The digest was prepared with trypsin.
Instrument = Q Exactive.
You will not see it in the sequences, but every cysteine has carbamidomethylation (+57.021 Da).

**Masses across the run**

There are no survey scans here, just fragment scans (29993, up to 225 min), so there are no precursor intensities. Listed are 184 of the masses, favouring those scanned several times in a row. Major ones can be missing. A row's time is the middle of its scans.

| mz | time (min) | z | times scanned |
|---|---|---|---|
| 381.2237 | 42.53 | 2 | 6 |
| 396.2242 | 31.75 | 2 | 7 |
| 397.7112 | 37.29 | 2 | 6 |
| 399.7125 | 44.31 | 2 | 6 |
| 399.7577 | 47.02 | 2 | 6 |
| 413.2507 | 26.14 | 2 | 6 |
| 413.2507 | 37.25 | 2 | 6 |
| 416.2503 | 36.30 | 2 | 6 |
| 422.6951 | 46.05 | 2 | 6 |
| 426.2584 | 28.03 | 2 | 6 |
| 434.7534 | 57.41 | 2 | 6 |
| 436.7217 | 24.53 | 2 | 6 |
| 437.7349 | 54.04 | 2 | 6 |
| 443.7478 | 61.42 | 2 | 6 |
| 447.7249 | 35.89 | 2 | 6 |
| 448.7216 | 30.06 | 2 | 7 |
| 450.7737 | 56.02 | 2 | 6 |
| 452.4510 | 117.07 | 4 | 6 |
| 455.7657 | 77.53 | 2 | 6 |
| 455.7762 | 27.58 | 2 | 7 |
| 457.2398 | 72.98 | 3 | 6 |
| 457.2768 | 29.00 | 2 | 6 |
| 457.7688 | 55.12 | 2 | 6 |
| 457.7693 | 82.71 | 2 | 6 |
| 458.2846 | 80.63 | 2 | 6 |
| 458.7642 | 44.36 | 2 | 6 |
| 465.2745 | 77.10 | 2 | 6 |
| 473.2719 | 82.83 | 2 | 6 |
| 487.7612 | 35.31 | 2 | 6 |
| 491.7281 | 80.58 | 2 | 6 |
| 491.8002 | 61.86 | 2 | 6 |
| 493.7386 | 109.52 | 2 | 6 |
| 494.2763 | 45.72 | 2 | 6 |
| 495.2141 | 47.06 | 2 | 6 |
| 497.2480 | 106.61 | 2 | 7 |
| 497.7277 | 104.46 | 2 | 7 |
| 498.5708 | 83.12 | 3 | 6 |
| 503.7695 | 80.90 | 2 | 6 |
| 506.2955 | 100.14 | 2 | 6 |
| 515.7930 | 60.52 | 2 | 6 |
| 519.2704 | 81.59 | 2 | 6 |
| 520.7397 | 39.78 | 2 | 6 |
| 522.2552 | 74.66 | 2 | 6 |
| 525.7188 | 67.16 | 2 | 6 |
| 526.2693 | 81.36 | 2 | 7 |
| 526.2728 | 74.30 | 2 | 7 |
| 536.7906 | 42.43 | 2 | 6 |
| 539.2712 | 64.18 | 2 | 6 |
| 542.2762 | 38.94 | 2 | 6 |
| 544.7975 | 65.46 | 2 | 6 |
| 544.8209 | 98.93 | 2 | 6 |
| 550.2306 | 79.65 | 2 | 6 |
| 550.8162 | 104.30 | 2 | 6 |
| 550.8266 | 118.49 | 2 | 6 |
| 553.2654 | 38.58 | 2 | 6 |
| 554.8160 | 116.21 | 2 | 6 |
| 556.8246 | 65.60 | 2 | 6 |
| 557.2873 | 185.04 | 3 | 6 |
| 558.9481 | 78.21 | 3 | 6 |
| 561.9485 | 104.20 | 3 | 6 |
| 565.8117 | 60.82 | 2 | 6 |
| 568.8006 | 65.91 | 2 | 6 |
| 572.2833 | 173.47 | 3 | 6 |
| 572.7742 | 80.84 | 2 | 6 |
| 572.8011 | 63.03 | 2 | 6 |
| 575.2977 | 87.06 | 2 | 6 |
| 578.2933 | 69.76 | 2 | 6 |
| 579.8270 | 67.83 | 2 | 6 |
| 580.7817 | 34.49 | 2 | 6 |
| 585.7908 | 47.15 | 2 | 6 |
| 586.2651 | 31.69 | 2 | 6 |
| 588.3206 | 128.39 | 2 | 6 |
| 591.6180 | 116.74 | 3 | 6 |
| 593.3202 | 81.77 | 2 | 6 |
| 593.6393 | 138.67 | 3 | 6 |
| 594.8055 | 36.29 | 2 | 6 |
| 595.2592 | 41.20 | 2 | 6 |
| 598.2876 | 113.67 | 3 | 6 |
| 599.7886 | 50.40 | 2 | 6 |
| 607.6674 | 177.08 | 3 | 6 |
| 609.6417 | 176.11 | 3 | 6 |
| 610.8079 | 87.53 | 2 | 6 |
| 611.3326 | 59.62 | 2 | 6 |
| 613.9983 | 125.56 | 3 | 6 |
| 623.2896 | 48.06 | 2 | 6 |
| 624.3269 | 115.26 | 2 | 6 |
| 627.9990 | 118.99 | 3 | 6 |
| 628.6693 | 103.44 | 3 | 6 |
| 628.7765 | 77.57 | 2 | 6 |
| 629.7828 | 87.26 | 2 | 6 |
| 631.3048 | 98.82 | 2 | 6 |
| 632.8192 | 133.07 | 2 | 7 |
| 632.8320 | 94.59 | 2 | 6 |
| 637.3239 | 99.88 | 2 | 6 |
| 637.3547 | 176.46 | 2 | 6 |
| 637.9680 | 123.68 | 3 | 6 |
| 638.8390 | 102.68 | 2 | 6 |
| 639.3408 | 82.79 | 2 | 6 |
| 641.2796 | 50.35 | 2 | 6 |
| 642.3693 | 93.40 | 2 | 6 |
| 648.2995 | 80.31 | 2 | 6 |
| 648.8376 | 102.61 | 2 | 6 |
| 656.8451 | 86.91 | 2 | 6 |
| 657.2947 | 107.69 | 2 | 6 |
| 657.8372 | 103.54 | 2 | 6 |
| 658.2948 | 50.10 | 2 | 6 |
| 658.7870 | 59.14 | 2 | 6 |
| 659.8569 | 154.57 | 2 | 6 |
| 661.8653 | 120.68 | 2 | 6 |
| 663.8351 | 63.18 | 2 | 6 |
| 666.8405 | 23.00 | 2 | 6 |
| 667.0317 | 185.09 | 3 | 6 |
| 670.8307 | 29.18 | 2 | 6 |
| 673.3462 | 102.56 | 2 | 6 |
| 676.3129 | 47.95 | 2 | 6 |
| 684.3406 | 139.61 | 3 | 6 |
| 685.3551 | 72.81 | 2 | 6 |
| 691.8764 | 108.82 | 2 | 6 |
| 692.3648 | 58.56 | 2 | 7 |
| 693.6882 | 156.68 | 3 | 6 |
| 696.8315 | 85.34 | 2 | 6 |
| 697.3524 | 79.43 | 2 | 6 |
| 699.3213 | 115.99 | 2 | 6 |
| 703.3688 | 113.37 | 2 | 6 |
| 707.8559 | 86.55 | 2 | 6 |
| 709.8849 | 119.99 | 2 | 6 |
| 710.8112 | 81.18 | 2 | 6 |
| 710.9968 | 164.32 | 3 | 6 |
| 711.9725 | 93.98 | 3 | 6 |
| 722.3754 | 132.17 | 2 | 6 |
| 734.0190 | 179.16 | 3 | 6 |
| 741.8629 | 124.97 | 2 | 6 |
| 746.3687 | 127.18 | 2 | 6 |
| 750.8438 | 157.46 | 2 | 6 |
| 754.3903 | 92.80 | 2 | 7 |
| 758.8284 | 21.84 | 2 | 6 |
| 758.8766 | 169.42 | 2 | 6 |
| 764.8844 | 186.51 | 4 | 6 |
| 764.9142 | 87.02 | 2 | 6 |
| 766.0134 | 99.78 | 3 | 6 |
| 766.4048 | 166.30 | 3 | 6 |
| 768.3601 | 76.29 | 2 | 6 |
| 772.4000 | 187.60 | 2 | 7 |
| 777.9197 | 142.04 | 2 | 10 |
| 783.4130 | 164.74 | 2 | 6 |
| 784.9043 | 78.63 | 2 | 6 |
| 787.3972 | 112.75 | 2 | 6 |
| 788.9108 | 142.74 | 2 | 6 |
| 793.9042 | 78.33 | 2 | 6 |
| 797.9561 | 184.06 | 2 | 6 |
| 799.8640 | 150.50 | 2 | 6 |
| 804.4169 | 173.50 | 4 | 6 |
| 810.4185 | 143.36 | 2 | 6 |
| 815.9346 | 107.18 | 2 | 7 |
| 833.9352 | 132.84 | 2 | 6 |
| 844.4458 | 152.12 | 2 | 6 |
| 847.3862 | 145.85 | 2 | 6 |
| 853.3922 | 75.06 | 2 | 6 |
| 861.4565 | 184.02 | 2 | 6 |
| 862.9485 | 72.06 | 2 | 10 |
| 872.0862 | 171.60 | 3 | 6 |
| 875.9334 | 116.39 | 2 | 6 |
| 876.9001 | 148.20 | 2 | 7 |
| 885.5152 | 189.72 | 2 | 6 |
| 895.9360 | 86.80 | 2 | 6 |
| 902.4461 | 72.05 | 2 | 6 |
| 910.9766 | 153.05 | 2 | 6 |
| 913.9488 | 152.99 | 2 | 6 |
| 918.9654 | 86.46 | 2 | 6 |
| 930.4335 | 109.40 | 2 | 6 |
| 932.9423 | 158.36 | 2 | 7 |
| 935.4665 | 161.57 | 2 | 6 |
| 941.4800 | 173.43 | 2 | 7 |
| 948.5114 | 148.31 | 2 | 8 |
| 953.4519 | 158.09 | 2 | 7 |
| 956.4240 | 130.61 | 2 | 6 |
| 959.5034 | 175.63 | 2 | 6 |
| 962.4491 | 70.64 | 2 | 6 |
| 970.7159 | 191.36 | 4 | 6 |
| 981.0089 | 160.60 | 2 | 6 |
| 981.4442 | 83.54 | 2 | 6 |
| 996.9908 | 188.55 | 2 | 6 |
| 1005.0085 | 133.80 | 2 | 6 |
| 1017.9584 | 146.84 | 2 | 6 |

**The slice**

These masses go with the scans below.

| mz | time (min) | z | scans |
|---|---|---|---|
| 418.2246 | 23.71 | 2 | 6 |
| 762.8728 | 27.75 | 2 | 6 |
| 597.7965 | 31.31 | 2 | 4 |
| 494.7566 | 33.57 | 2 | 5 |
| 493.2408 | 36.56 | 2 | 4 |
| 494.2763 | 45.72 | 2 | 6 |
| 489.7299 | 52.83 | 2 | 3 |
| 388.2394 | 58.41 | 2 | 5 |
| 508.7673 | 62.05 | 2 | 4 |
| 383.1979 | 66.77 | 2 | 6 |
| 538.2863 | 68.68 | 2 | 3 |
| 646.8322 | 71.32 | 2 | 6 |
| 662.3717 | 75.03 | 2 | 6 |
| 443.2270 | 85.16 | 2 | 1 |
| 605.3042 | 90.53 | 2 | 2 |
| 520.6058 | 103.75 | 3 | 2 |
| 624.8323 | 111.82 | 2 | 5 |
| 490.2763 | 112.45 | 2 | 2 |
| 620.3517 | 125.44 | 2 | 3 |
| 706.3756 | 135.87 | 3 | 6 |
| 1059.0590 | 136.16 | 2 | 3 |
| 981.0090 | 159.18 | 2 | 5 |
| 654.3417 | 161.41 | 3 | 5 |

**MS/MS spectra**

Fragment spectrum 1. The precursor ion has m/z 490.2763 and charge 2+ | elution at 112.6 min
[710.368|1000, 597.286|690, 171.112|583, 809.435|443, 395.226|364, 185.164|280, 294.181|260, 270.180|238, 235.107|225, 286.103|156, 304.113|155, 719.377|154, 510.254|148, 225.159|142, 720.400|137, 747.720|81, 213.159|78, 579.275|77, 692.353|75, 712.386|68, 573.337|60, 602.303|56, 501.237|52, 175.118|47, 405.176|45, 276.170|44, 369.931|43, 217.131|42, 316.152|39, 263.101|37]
Likeliest peptide: GLVLSDTFK 0.99
Marked peaks: 294.181 [y2] | 395.226 [y3] | 510.254 [y4] | 597.286 [y5] | 710.368 [y6] | 809.435 [y7] | 171.112 [b2] | 270.180 [b3] | 276.170 [y2-H2O] | 579.275 [y5-H2O] | 692.353 [y6-H2O] | 185.164 [LV-CO internal] | 213.159 [LV internal] | 286.103 [SDT-H2O internal] | 304.113 [SDT internal]

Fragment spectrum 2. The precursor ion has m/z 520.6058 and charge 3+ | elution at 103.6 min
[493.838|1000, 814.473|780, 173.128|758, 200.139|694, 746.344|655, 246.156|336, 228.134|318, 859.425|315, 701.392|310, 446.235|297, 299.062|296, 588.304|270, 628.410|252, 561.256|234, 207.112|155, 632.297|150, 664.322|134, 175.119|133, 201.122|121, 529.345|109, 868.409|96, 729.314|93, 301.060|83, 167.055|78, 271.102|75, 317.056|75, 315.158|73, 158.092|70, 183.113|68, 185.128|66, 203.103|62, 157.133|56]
Likeliest peptide: SIVSNSIINADAEAR 0.99
Marked peaks: 175.119 [y1] | 246.156 [y2] | 446.235 [y4] | 561.256 [y5] | 632.297 [y6] | 746.344 [y7] | 859.425 [y8] | 201.122 [b2] | 588.304 [b6] | 701.392 [b7] | 814.473 [b8] | 158.092 [y1-NH3] | 729.314 [y7-NH3] | 183.113 [b2-H2O] | 173.128 [a2] | 200.139 [IN-CO internal] | 228.134 [IN internal]

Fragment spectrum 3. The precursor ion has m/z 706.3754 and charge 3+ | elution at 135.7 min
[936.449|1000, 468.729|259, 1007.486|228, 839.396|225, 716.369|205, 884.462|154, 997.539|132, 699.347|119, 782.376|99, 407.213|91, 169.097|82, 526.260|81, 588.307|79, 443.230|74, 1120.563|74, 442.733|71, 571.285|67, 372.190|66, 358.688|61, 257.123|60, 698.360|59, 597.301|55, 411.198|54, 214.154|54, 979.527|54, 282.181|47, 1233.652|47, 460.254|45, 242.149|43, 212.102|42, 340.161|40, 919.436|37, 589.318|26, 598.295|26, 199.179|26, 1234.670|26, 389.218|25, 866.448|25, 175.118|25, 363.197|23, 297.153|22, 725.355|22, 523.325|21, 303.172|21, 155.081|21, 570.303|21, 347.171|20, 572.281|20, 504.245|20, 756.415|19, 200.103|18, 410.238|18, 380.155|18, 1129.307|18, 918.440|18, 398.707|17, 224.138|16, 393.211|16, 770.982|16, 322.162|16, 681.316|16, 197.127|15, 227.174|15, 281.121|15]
Likeliest peptide: unknown

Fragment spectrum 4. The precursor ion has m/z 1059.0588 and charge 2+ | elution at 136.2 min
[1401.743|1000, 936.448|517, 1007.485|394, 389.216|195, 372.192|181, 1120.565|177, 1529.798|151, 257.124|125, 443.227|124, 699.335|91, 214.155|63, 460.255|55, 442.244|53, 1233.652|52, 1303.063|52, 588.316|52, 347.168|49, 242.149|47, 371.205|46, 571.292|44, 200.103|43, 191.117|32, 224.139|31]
Likeliest peptide: QLFAQQPALIAPGGNAYTSR(me) 0.35
Marked peaks: 936.448 [y9] | 1007.485 [y10] | 1120.565 [y11] | 1233.652 [y12] | 1401.743 [y14] | 1529.798 [y15] | 242.149 [b2] | 389.216 [b3] | 460.255 [b4] | 588.316 [b5] | 224.139 [b2-H2O] | 371.205 [b3-H2O] | 372.192 [b3-NH3] | 442.244 [b4-H2O] | 443.227 [b4-NH3] | 699.335 [b6-NH3] | 214.155 [a2] | 200.103 [AQ internal] | 257.124 [QQ internal] | 347.168 [FAQ internal]

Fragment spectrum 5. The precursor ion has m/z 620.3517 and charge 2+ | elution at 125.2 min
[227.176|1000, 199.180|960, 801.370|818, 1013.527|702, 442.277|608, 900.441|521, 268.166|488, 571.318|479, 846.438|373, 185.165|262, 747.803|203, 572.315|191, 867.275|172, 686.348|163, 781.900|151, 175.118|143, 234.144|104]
Likeliest peptide: LLLVDDEPGLR 0.99
Marked peaks: 175.118 [y1] | 442.277 [y4] | 571.318 [y5] | 686.348 [y6] | 801.370 [y7] | 900.441 [y8] | 1013.527 [y9] | 227.176 [b2] | 199.180 [a2] | 268.166 [PGL internal]

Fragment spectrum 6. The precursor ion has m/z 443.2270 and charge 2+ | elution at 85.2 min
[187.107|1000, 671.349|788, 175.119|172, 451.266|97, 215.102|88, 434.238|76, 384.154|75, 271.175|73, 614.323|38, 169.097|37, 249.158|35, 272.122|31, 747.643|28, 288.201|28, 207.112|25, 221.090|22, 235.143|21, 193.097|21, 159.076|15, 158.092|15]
Likeliest peptide: DVGYYLR 0.99
Marked peaks: 175.119 [y1] | 288.201 [y2] | 451.266 [y3] | 614.323 [y4] | 671.349 [y5] | 215.102 [b2] | 272.122 [b3] | 158.092 [y1-NH3] | 271.175 [y2-NH3] | 434.238 [y3-NH3] | 187.107 [a2] | 193.097 [GY-CO internal] | 221.090 [GY internal] | 384.154 [GYY internal]

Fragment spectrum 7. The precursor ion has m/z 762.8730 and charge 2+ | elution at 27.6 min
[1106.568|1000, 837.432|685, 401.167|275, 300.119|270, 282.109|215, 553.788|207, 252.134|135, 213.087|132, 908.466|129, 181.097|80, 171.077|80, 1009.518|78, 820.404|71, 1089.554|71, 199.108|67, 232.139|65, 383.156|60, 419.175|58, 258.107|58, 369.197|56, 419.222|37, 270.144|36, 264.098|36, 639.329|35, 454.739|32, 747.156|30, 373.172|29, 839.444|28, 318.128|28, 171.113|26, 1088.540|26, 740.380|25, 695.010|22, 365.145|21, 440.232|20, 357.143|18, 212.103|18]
Likeliest peptide: (ac)-TSSTPTAPTAQAHGR 0.99
Marked peaks: 232.139 [y2] | 369.197 [y3] | 440.232 [y4] | 639.329 [y6] | 740.380 [y7] | 837.432 [y8] | 419.222 [y8^2+] | 908.466 [y9] | 454.739 [y9^2+] | 1009.518 [y10] | 1106.568 [y11] | 553.788 [y11^2+] | 318.128 [b3] | 419.175 [b4] | 820.404 [y8-NH3] | 1088.540 [y11-H2O] | 1089.554 [y11-NH3] | 213.087 [b2-H2O] | 300.119 [b3-H2O] | 401.167 [b4-H2O] | 171.113 [TP-CO internal] | 181.097 [TP-H2O internal] | 199.108 [TP internal] | 252.134 [PTA-H2O internal] | 270.144 [PTA internal] | 373.172 [SSTP internal]

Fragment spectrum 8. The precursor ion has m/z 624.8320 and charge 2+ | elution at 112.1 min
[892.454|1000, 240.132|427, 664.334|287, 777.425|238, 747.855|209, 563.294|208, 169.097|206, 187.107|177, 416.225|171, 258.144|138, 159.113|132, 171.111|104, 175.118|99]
Likeliest peptide: VSAVDLTFGPSR 0.99
Marked peaks: 175.118 [y1] | 416.225 [y4] | 563.294 [y5] | 664.334 [y6] | 777.425 [y7] | 892.454 [y8] | 187.107 [b2] | 258.144 [b3] | 169.097 [b2-H2O] | 240.132 [b3-H2O] | 159.113 [a2] | 171.111 [AV internal]

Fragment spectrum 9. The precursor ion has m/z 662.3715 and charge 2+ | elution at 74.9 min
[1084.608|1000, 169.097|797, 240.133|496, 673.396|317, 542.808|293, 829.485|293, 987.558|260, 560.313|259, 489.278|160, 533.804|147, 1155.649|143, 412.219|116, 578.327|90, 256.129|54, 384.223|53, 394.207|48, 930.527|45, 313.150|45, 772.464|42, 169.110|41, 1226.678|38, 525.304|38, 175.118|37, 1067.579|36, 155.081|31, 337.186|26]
Likeliest peptide: PAAPGTGVIAGGSIR 0.99
Marked peaks: 175.118 [y1] | 489.278 [y5] | 560.313 [y6] | 673.396 [y7] | 772.464 [y8] | 829.485 [y9] | 930.527 [y10] | 987.558 [y11] | 1084.608 [y12] | 542.808 [y12^2+] | 1155.649 [y13] | 578.327 [y13^2+] | 1226.678 [y14] | 169.097 [b2] | 240.133 [b3] | 337.186 [b4] | 394.207 [b5] | 1067.579 [y12-NH3] | 533.804 [y12-H2O^2+] | 155.081 [PG internal] | 256.129 [PGT internal] | 313.150 [PGTG internal] | 412.219 [PGTGV internal] | 525.304 [PGTGVI internal]

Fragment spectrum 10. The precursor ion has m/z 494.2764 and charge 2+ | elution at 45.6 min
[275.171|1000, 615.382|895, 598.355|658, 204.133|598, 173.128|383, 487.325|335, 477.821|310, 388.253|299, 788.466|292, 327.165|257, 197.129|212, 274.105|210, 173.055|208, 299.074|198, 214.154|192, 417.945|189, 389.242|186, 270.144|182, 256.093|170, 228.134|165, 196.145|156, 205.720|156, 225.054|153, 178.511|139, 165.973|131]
Likeliest peptide: GDTVQVIAGK 0.99
Marked peaks: 204.133 [y2] | 275.171 [y3] | 388.253 [y4] | 487.325 [y5] | 615.382 [y6] | 173.055 [b2] | 274.105 [b3] | 598.355 [y6-NH3] | 256.093 [b3-H2O] | 228.134 [VQ internal]

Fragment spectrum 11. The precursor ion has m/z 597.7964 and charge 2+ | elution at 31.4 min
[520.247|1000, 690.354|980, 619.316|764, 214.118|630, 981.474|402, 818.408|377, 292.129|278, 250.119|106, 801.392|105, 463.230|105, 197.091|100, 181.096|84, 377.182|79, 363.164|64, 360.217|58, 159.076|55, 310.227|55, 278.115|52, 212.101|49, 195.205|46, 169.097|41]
Likeliest peptide: VNYQAVGSGSGR 0.99
Marked peaks: 463.230 [y5] | 520.247 [y6] | 619.316 [y7] | 690.354 [y8] | 818.408 [y9] | 981.474 [y10] | 214.118 [b2] | 377.182 [b3] | 197.091 [b2-NH3] | 801.392 [b8-H2O] | 250.119 [NY-CO internal] | 278.115 [NY internal] | 292.129 [YQ internal] | 363.164 [YQA internal]

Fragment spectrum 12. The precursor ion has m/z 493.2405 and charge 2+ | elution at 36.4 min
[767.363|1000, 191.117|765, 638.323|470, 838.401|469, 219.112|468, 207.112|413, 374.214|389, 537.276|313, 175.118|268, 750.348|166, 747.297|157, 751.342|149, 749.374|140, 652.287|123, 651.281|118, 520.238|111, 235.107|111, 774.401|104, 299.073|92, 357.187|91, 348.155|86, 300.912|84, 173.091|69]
Likeliest peptide: FAETYAQR 0.99
Marked peaks: 175.118 [y1] | 374.214 [y3] | 537.276 [y4] | 638.323 [y5] | 767.363 [y6] | 838.401 [y7] | 219.112 [b2] | 348.155 [b3] | 357.187 [y3-NH3] | 191.117 [a2] | 207.112 [YA-CO internal] | 235.107 [YA internal]

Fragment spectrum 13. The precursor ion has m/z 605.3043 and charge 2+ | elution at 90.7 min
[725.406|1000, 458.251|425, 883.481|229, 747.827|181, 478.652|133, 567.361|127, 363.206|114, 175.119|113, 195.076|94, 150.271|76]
Likeliest peptide: NPDGTPAVPWR 0.90
Marked peaks: 175.119 [y1] | 458.251 [y3] | 725.406 [y6] | 363.206 [y6^2+] | 883.481 [y8] | 195.076 [b2-NH3]

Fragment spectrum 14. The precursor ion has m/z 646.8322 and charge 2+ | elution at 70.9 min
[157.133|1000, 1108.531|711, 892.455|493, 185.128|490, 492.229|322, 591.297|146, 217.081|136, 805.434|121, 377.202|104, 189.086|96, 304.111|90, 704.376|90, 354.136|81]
Likeliest peptide: AISESTLVDTEK 0.99
Marked peaks: 377.202 [y3] | 492.229 [y4] | 591.297 [y5] | 704.376 [y6] | 805.434 [y7] | 892.455 [y8] | 1108.531 [y10] | 185.128 [b2] | 157.133 [a2] | 189.086 [ST internal] | 217.081 [SE internal] | 304.111 [SES internal]

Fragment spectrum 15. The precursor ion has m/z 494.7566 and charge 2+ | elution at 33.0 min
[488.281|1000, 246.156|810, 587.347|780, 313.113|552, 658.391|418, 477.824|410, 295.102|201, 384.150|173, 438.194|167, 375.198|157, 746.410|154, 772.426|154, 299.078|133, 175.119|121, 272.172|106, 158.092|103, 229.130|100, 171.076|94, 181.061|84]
Likeliest peptide: ESNAVLEAR 0.99
Marked peaks: 175.119 [y1] | 246.156 [y2] | 375.198 [y3] | 488.281 [y4] | 587.347 [y5] | 658.391 [y6] | 772.426 [y7] | 158.092 [y1-NH3] | 229.130 [y2-NH3] | 313.113 [b3-H2O] | 384.150 [b4-H2O]

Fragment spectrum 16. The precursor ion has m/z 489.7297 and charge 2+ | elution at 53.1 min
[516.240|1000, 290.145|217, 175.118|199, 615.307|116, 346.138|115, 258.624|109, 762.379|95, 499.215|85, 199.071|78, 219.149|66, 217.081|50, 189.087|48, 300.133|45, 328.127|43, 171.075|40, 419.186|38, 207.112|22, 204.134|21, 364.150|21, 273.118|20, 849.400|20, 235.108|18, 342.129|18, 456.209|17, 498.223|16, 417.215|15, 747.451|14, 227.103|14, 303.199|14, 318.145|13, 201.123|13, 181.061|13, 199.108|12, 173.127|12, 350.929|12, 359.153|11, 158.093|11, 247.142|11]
Likeliest peptide: ESFVPEDR 0.99
Marked peaks: 175.118 [y1] | 290.145 [y2] | 419.186 [y3] | 516.240 [y4] | 258.624 [y4^2+] | 615.307 [y5] | 762.379 [y6] | 849.400 [y7] | 217.081 [b2] | 364.150 [b3] | 158.093 [y1-NH3] | 273.118 [y2-NH3] | 499.215 [y4-NH3] | 199.071 [b2-H2O] | 346.138 [b3-H2O] | 189.087 [a2] | 199.108 [PE-CO internal] | 207.112 [SF-CO internal] | 219.149 [FV-CO internal] | 227.103 [PE internal] | 235.108 [SF internal] | 247.142 [FV internal] | 342.129 [PED internal]

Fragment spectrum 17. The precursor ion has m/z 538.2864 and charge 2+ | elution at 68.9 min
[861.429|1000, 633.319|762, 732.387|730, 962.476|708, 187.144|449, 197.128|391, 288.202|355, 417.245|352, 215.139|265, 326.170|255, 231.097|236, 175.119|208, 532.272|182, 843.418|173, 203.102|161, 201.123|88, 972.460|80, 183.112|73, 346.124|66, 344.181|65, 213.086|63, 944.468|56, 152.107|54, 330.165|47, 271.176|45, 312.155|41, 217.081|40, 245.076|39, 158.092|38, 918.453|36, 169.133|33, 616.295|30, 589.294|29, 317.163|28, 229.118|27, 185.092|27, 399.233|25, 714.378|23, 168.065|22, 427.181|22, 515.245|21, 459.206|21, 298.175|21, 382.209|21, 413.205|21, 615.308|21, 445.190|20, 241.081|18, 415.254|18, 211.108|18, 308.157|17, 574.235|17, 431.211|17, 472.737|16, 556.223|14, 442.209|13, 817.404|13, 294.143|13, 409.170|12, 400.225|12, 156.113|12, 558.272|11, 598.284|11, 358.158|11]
Likeliest peptide: ITEVTDELR 0.99
Marked peaks: 175.119 [y1] | 288.202 [y2] | 417.245 [y3] | 532.272 [y4] | 633.319 [y5] | 317.163 [y5^2+] | 732.387 [y6] | 861.429 [y7] | 962.476 [y8] | 215.139 [b2] | 344.181 [b3] | 158.092 [y1-NH3] | 271.176 [y2-NH3] | 399.233 [y3-H2O] | 515.245 [y4-NH3] | 615.308 [y5-H2O] | 616.295 [y5-NH3] | 308.157 [y5-H2O^2+] | 714.378 [y6-H2O] | 843.418 [y7-H2O] | 944.468 [y8-H2O] | 472.737 [y8-H2O^2+] | 197.128 [b2-H2O] | 326.170 [b3-H2O] | 187.144 [a2] | 183.112 [VT-H2O internal] | 201.123 [VT internal] | 203.102 [TE-CO internal] | 211.108 [EV-H2O internal] | 213.086 [TE-H2O internal] | 217.081 [TD internal] | 229.118 [EV internal] | 231.097 [TE internal] | 245.076 [DE internal] | 312.155 [TEV-H2O internal] | 330.165 [TEV internal] | 346.124 [TDE internal] | 358.158 [DEL internal] | 431.211 [TEVT internal] | 445.190 [EVTD internal] | 459.206 [TDEL internal]

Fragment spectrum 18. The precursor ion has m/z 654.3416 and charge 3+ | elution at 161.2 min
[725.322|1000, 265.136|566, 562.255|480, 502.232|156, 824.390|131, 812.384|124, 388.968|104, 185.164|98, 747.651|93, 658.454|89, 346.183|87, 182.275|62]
Likeliest peptide: LVPGFEAPVNLVYSEGNR 0.60
Marked peaks: 346.183 [y3] | 562.255 [y5] | 725.322 [y6] | 824.390 [y7] | 185.164 [a2] | 502.232 [PGFEA internal]

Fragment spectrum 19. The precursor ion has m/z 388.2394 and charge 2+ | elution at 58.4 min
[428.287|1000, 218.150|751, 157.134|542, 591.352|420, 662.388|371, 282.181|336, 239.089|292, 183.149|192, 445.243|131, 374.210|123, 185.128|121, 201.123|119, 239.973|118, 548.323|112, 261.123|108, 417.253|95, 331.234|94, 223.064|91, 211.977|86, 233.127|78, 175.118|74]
Likeliest peptide: LAYPIAK 0.99
Marked peaks: 218.150 [y2] | 331.234 [y3] | 428.287 [y4] | 591.352 [y5] | 662.388 [y6] | 185.128 [b2] | 445.243 [b4] | 201.123 [y2-NH3] | 157.134 [a2] | 233.127 [YP-CO internal] | 261.123 [YP internal] | 282.181 [PIA internal] | 374.210 [YPI internal]

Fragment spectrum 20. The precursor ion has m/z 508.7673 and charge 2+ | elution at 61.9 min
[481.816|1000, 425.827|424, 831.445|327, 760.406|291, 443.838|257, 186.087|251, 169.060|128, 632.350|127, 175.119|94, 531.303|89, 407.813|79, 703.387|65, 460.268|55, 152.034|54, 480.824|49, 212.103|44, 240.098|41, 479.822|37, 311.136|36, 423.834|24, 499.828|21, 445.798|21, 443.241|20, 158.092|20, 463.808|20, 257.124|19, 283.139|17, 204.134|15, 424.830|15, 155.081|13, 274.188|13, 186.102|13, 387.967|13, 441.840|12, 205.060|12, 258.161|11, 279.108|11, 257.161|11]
Likeliest peptide: no confident match

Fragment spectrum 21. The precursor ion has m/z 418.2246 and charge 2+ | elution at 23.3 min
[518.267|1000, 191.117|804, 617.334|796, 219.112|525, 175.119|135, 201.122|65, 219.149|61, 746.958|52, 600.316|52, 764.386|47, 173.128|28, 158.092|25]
Likeliest peptide: AFVTGGQR 0.90
Marked peaks: 175.119 [y1] | 518.267 [y5] | 617.334 [y6] | 219.112 [b2] | 158.092 [y1-NH3] | 600.316 [y6-NH3] | 191.117 [a2] | 173.128 [VT-CO internal] | 201.122 [VT internal]

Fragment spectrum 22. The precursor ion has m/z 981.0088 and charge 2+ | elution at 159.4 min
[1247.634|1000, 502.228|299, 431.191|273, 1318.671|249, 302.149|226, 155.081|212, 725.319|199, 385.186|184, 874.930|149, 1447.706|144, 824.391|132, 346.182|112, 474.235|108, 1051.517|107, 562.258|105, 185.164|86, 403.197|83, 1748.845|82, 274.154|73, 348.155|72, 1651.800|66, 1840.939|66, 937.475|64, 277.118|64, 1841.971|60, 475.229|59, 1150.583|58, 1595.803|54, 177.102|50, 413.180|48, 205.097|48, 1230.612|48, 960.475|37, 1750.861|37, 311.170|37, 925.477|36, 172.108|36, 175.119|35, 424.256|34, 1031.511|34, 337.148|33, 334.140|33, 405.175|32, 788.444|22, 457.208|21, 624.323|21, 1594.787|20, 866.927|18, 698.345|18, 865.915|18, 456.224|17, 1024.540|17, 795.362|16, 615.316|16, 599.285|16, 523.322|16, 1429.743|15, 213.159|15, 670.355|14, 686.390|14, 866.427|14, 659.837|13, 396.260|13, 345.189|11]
Likeliest peptide: LVPGFEAPVNLVYSEGNR 0.99
Marked peaks: 175.119 [y1] | 346.182 [y3] | 475.229 [y4] | 562.258 [y5] | 725.319 [y6] | 824.391 [y7] | 937.475 [y8] | 1051.517 [y9] | 1150.583 [y10] | 1247.634 [y11] | 624.323 [y11^2+] | 1318.671 [y12] | 659.837 [y12^2+] | 1447.706 [y13] | 1594.787 [y14] | 1651.800 [y15] | 1748.845 [y16] | 874.930 [y16^2+] | 213.159 [b2] | 1024.540 [b10] | 457.208 [y4-H2O] | 1230.612 [y11-NH3] | 615.316 [y11-H2O^2+] | 865.915 [y16-H2O^2+] | 866.427 [y16-NH3^2+] | 185.164 [a2] | 155.081 [PG internal] | 177.102 [GF-CO internal] | 205.097 [GF internal] | 277.118 [FE internal] | 302.149 [PGF internal] | 311.170 [PVN internal] | 334.140 [GFE internal] | 348.155 [FEA internal] | 405.175 [GFEA internal] | 424.256 [PVNL internal] | 431.191 [PGFE internal] | 502.228 [PGFEA internal] | 523.322 [PVNLV internal] | 599.285 [PGFEAP internal] | 686.390 [PVNLVY internal] | 866.927 [y16-NH3^2+ iso1]

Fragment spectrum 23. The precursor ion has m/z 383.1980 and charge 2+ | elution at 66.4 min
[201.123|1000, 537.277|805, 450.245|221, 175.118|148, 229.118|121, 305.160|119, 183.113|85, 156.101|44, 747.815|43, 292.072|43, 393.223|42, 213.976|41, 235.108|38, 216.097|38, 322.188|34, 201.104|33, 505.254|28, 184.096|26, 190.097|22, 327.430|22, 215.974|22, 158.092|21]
Likeliest peptide: DLSGAFR 0.99
Marked peaks: 175.118 [y1] | 322.188 [y2] | 393.223 [y3] | 450.245 [y4] | 537.277 [y5] | 229.118 [b2] | 158.092 [y1-NH3] | 305.160 [y2-NH3] | 201.123 [a2] | 216.097 [SGA internal]

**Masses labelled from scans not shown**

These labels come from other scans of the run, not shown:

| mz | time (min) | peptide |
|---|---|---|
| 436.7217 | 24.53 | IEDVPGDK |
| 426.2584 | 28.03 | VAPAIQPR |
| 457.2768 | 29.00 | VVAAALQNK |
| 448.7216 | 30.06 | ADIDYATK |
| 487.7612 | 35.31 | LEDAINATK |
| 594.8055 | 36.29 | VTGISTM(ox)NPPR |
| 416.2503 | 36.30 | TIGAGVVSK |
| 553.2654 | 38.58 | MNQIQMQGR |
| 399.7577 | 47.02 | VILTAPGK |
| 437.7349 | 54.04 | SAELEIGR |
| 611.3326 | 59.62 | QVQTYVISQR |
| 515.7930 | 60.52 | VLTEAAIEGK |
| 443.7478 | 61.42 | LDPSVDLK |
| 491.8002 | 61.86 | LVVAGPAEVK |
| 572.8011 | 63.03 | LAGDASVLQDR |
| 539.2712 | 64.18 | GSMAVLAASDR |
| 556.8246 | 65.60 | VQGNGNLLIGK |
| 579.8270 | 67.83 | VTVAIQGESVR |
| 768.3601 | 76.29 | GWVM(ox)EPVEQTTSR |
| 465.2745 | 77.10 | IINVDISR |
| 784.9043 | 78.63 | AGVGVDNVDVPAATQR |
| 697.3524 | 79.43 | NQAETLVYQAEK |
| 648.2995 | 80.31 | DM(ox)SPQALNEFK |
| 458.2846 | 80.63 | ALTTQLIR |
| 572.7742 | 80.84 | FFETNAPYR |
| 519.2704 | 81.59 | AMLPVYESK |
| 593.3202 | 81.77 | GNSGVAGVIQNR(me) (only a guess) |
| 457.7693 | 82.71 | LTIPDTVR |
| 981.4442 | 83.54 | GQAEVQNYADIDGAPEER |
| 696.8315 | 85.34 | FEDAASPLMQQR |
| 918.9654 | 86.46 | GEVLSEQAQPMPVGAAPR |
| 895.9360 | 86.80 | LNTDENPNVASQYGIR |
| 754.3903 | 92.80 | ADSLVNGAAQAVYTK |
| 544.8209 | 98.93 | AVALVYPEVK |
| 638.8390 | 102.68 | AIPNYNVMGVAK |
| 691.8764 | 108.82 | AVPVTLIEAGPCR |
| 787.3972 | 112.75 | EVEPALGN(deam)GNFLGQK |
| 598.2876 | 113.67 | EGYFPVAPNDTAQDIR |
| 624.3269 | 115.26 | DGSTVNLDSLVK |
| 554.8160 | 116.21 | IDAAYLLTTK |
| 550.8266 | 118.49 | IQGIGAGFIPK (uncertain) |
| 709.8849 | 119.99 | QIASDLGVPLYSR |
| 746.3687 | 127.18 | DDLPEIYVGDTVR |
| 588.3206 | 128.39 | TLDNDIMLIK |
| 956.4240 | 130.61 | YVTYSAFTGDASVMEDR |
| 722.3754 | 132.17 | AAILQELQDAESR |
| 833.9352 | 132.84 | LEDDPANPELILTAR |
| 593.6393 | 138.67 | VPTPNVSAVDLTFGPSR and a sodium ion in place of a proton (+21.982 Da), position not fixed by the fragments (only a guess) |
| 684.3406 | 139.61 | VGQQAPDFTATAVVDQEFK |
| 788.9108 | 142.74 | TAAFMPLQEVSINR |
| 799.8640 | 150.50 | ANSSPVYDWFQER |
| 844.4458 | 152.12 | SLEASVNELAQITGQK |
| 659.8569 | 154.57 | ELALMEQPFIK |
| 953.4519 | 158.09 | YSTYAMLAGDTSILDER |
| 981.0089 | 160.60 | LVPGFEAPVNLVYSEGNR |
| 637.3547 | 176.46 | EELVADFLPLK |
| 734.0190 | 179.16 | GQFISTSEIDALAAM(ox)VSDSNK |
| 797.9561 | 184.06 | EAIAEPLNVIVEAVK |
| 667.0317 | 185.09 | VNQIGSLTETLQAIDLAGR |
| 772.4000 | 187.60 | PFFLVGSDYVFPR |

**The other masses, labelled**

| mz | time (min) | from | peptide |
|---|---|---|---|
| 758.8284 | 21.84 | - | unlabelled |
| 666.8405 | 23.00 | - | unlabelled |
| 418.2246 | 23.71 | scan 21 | AFVTGGQR |
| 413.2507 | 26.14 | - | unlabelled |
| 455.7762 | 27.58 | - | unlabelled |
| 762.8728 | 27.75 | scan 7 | (ac)-TSSTPTAPTAQAHGR |
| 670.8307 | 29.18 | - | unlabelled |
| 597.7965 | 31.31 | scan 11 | VNYQAVGSGSGR |
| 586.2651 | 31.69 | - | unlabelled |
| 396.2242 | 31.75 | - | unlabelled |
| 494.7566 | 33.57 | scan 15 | ESNAVLEAR |
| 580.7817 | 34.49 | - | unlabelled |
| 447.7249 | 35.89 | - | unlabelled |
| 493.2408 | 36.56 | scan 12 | FAETYAQR |
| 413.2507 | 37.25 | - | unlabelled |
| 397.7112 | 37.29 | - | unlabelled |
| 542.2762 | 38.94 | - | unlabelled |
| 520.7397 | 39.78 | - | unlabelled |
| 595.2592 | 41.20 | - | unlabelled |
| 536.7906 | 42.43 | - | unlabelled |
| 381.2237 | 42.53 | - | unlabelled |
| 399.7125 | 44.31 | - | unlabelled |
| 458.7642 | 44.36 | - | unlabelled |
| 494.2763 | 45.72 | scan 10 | GDTVQVIAGK |
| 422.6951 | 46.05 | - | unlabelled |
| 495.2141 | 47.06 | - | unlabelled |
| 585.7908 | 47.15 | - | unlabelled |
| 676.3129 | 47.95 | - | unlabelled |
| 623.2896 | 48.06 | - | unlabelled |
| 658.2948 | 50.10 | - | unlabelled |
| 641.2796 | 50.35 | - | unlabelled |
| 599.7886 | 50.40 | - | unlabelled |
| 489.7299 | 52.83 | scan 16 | ESFVPEDR |
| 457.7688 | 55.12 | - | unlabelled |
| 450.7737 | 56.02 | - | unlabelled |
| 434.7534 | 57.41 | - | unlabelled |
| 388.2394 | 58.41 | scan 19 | LAYPIAK |
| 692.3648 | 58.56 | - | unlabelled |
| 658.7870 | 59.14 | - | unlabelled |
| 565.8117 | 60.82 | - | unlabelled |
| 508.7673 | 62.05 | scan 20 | unlabelled |
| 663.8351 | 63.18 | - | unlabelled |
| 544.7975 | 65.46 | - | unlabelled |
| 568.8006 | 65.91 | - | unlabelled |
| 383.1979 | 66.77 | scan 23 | DLSGAFR |
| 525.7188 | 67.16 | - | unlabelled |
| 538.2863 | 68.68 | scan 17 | ITEVTDELR |
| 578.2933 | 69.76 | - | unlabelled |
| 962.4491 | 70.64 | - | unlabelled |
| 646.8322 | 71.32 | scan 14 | AISESTLVDTEK |
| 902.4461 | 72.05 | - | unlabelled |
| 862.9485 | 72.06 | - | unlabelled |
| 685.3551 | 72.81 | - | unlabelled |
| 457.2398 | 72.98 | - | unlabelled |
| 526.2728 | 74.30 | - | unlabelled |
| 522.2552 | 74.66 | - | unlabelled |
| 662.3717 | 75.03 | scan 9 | PAAPGTGVIAGGSIR |
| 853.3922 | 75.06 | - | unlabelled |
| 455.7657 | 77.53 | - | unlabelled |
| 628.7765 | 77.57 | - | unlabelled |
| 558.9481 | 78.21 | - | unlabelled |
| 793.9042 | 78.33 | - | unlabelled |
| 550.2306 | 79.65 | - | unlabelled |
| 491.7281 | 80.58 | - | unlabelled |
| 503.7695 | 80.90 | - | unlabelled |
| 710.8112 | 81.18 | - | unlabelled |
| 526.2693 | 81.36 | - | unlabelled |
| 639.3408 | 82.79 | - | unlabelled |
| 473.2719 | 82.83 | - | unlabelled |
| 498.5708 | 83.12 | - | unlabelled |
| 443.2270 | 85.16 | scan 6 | DVGYYLR |
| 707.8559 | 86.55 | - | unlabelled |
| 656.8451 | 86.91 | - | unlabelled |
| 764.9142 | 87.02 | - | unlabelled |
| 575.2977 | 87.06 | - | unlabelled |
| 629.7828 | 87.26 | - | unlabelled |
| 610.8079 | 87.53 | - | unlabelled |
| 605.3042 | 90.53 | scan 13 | NPDGTPAVPWR |
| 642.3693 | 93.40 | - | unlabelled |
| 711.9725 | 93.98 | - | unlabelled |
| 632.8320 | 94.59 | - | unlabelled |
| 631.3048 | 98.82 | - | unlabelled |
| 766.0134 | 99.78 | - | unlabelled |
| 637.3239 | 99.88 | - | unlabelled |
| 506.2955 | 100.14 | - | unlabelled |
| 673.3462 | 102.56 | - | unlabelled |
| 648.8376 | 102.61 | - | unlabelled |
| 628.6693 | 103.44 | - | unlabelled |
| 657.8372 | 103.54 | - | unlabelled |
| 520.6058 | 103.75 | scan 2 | SIVSNSIINADAEAR |
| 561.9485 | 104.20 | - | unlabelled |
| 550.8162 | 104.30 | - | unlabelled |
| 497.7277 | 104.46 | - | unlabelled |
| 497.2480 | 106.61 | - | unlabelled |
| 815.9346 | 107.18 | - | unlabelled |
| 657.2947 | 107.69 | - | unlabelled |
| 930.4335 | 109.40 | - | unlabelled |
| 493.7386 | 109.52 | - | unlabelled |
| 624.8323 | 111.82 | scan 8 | VSAVDLTFGPSR |
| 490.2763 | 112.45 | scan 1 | GLVLSDTFK |
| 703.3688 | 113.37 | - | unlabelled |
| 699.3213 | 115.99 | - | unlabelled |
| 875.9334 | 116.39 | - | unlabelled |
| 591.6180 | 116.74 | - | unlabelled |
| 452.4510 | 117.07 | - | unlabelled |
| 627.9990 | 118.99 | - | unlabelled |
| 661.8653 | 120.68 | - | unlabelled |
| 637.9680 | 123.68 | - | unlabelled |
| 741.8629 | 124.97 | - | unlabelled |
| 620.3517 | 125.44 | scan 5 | LLLVDDEPGLR |
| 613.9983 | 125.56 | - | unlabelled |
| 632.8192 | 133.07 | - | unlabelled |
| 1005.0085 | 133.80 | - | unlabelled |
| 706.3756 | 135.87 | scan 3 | unlabelled |
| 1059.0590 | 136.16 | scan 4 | QLFAQQPALIAPGGNAYTSR(me) (only a guess) |
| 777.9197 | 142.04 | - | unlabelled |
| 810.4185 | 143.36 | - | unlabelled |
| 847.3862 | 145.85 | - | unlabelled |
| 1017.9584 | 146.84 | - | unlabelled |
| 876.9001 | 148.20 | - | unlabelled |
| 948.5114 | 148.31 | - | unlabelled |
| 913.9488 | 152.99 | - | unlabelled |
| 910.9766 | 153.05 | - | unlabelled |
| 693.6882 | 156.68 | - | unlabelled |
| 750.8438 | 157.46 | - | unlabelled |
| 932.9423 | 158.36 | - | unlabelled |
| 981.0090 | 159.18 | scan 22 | LVPGFEAPVNLVYSEGNR |
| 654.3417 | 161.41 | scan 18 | LVPGFEAPVNLVYSEGNR (uncertain) |
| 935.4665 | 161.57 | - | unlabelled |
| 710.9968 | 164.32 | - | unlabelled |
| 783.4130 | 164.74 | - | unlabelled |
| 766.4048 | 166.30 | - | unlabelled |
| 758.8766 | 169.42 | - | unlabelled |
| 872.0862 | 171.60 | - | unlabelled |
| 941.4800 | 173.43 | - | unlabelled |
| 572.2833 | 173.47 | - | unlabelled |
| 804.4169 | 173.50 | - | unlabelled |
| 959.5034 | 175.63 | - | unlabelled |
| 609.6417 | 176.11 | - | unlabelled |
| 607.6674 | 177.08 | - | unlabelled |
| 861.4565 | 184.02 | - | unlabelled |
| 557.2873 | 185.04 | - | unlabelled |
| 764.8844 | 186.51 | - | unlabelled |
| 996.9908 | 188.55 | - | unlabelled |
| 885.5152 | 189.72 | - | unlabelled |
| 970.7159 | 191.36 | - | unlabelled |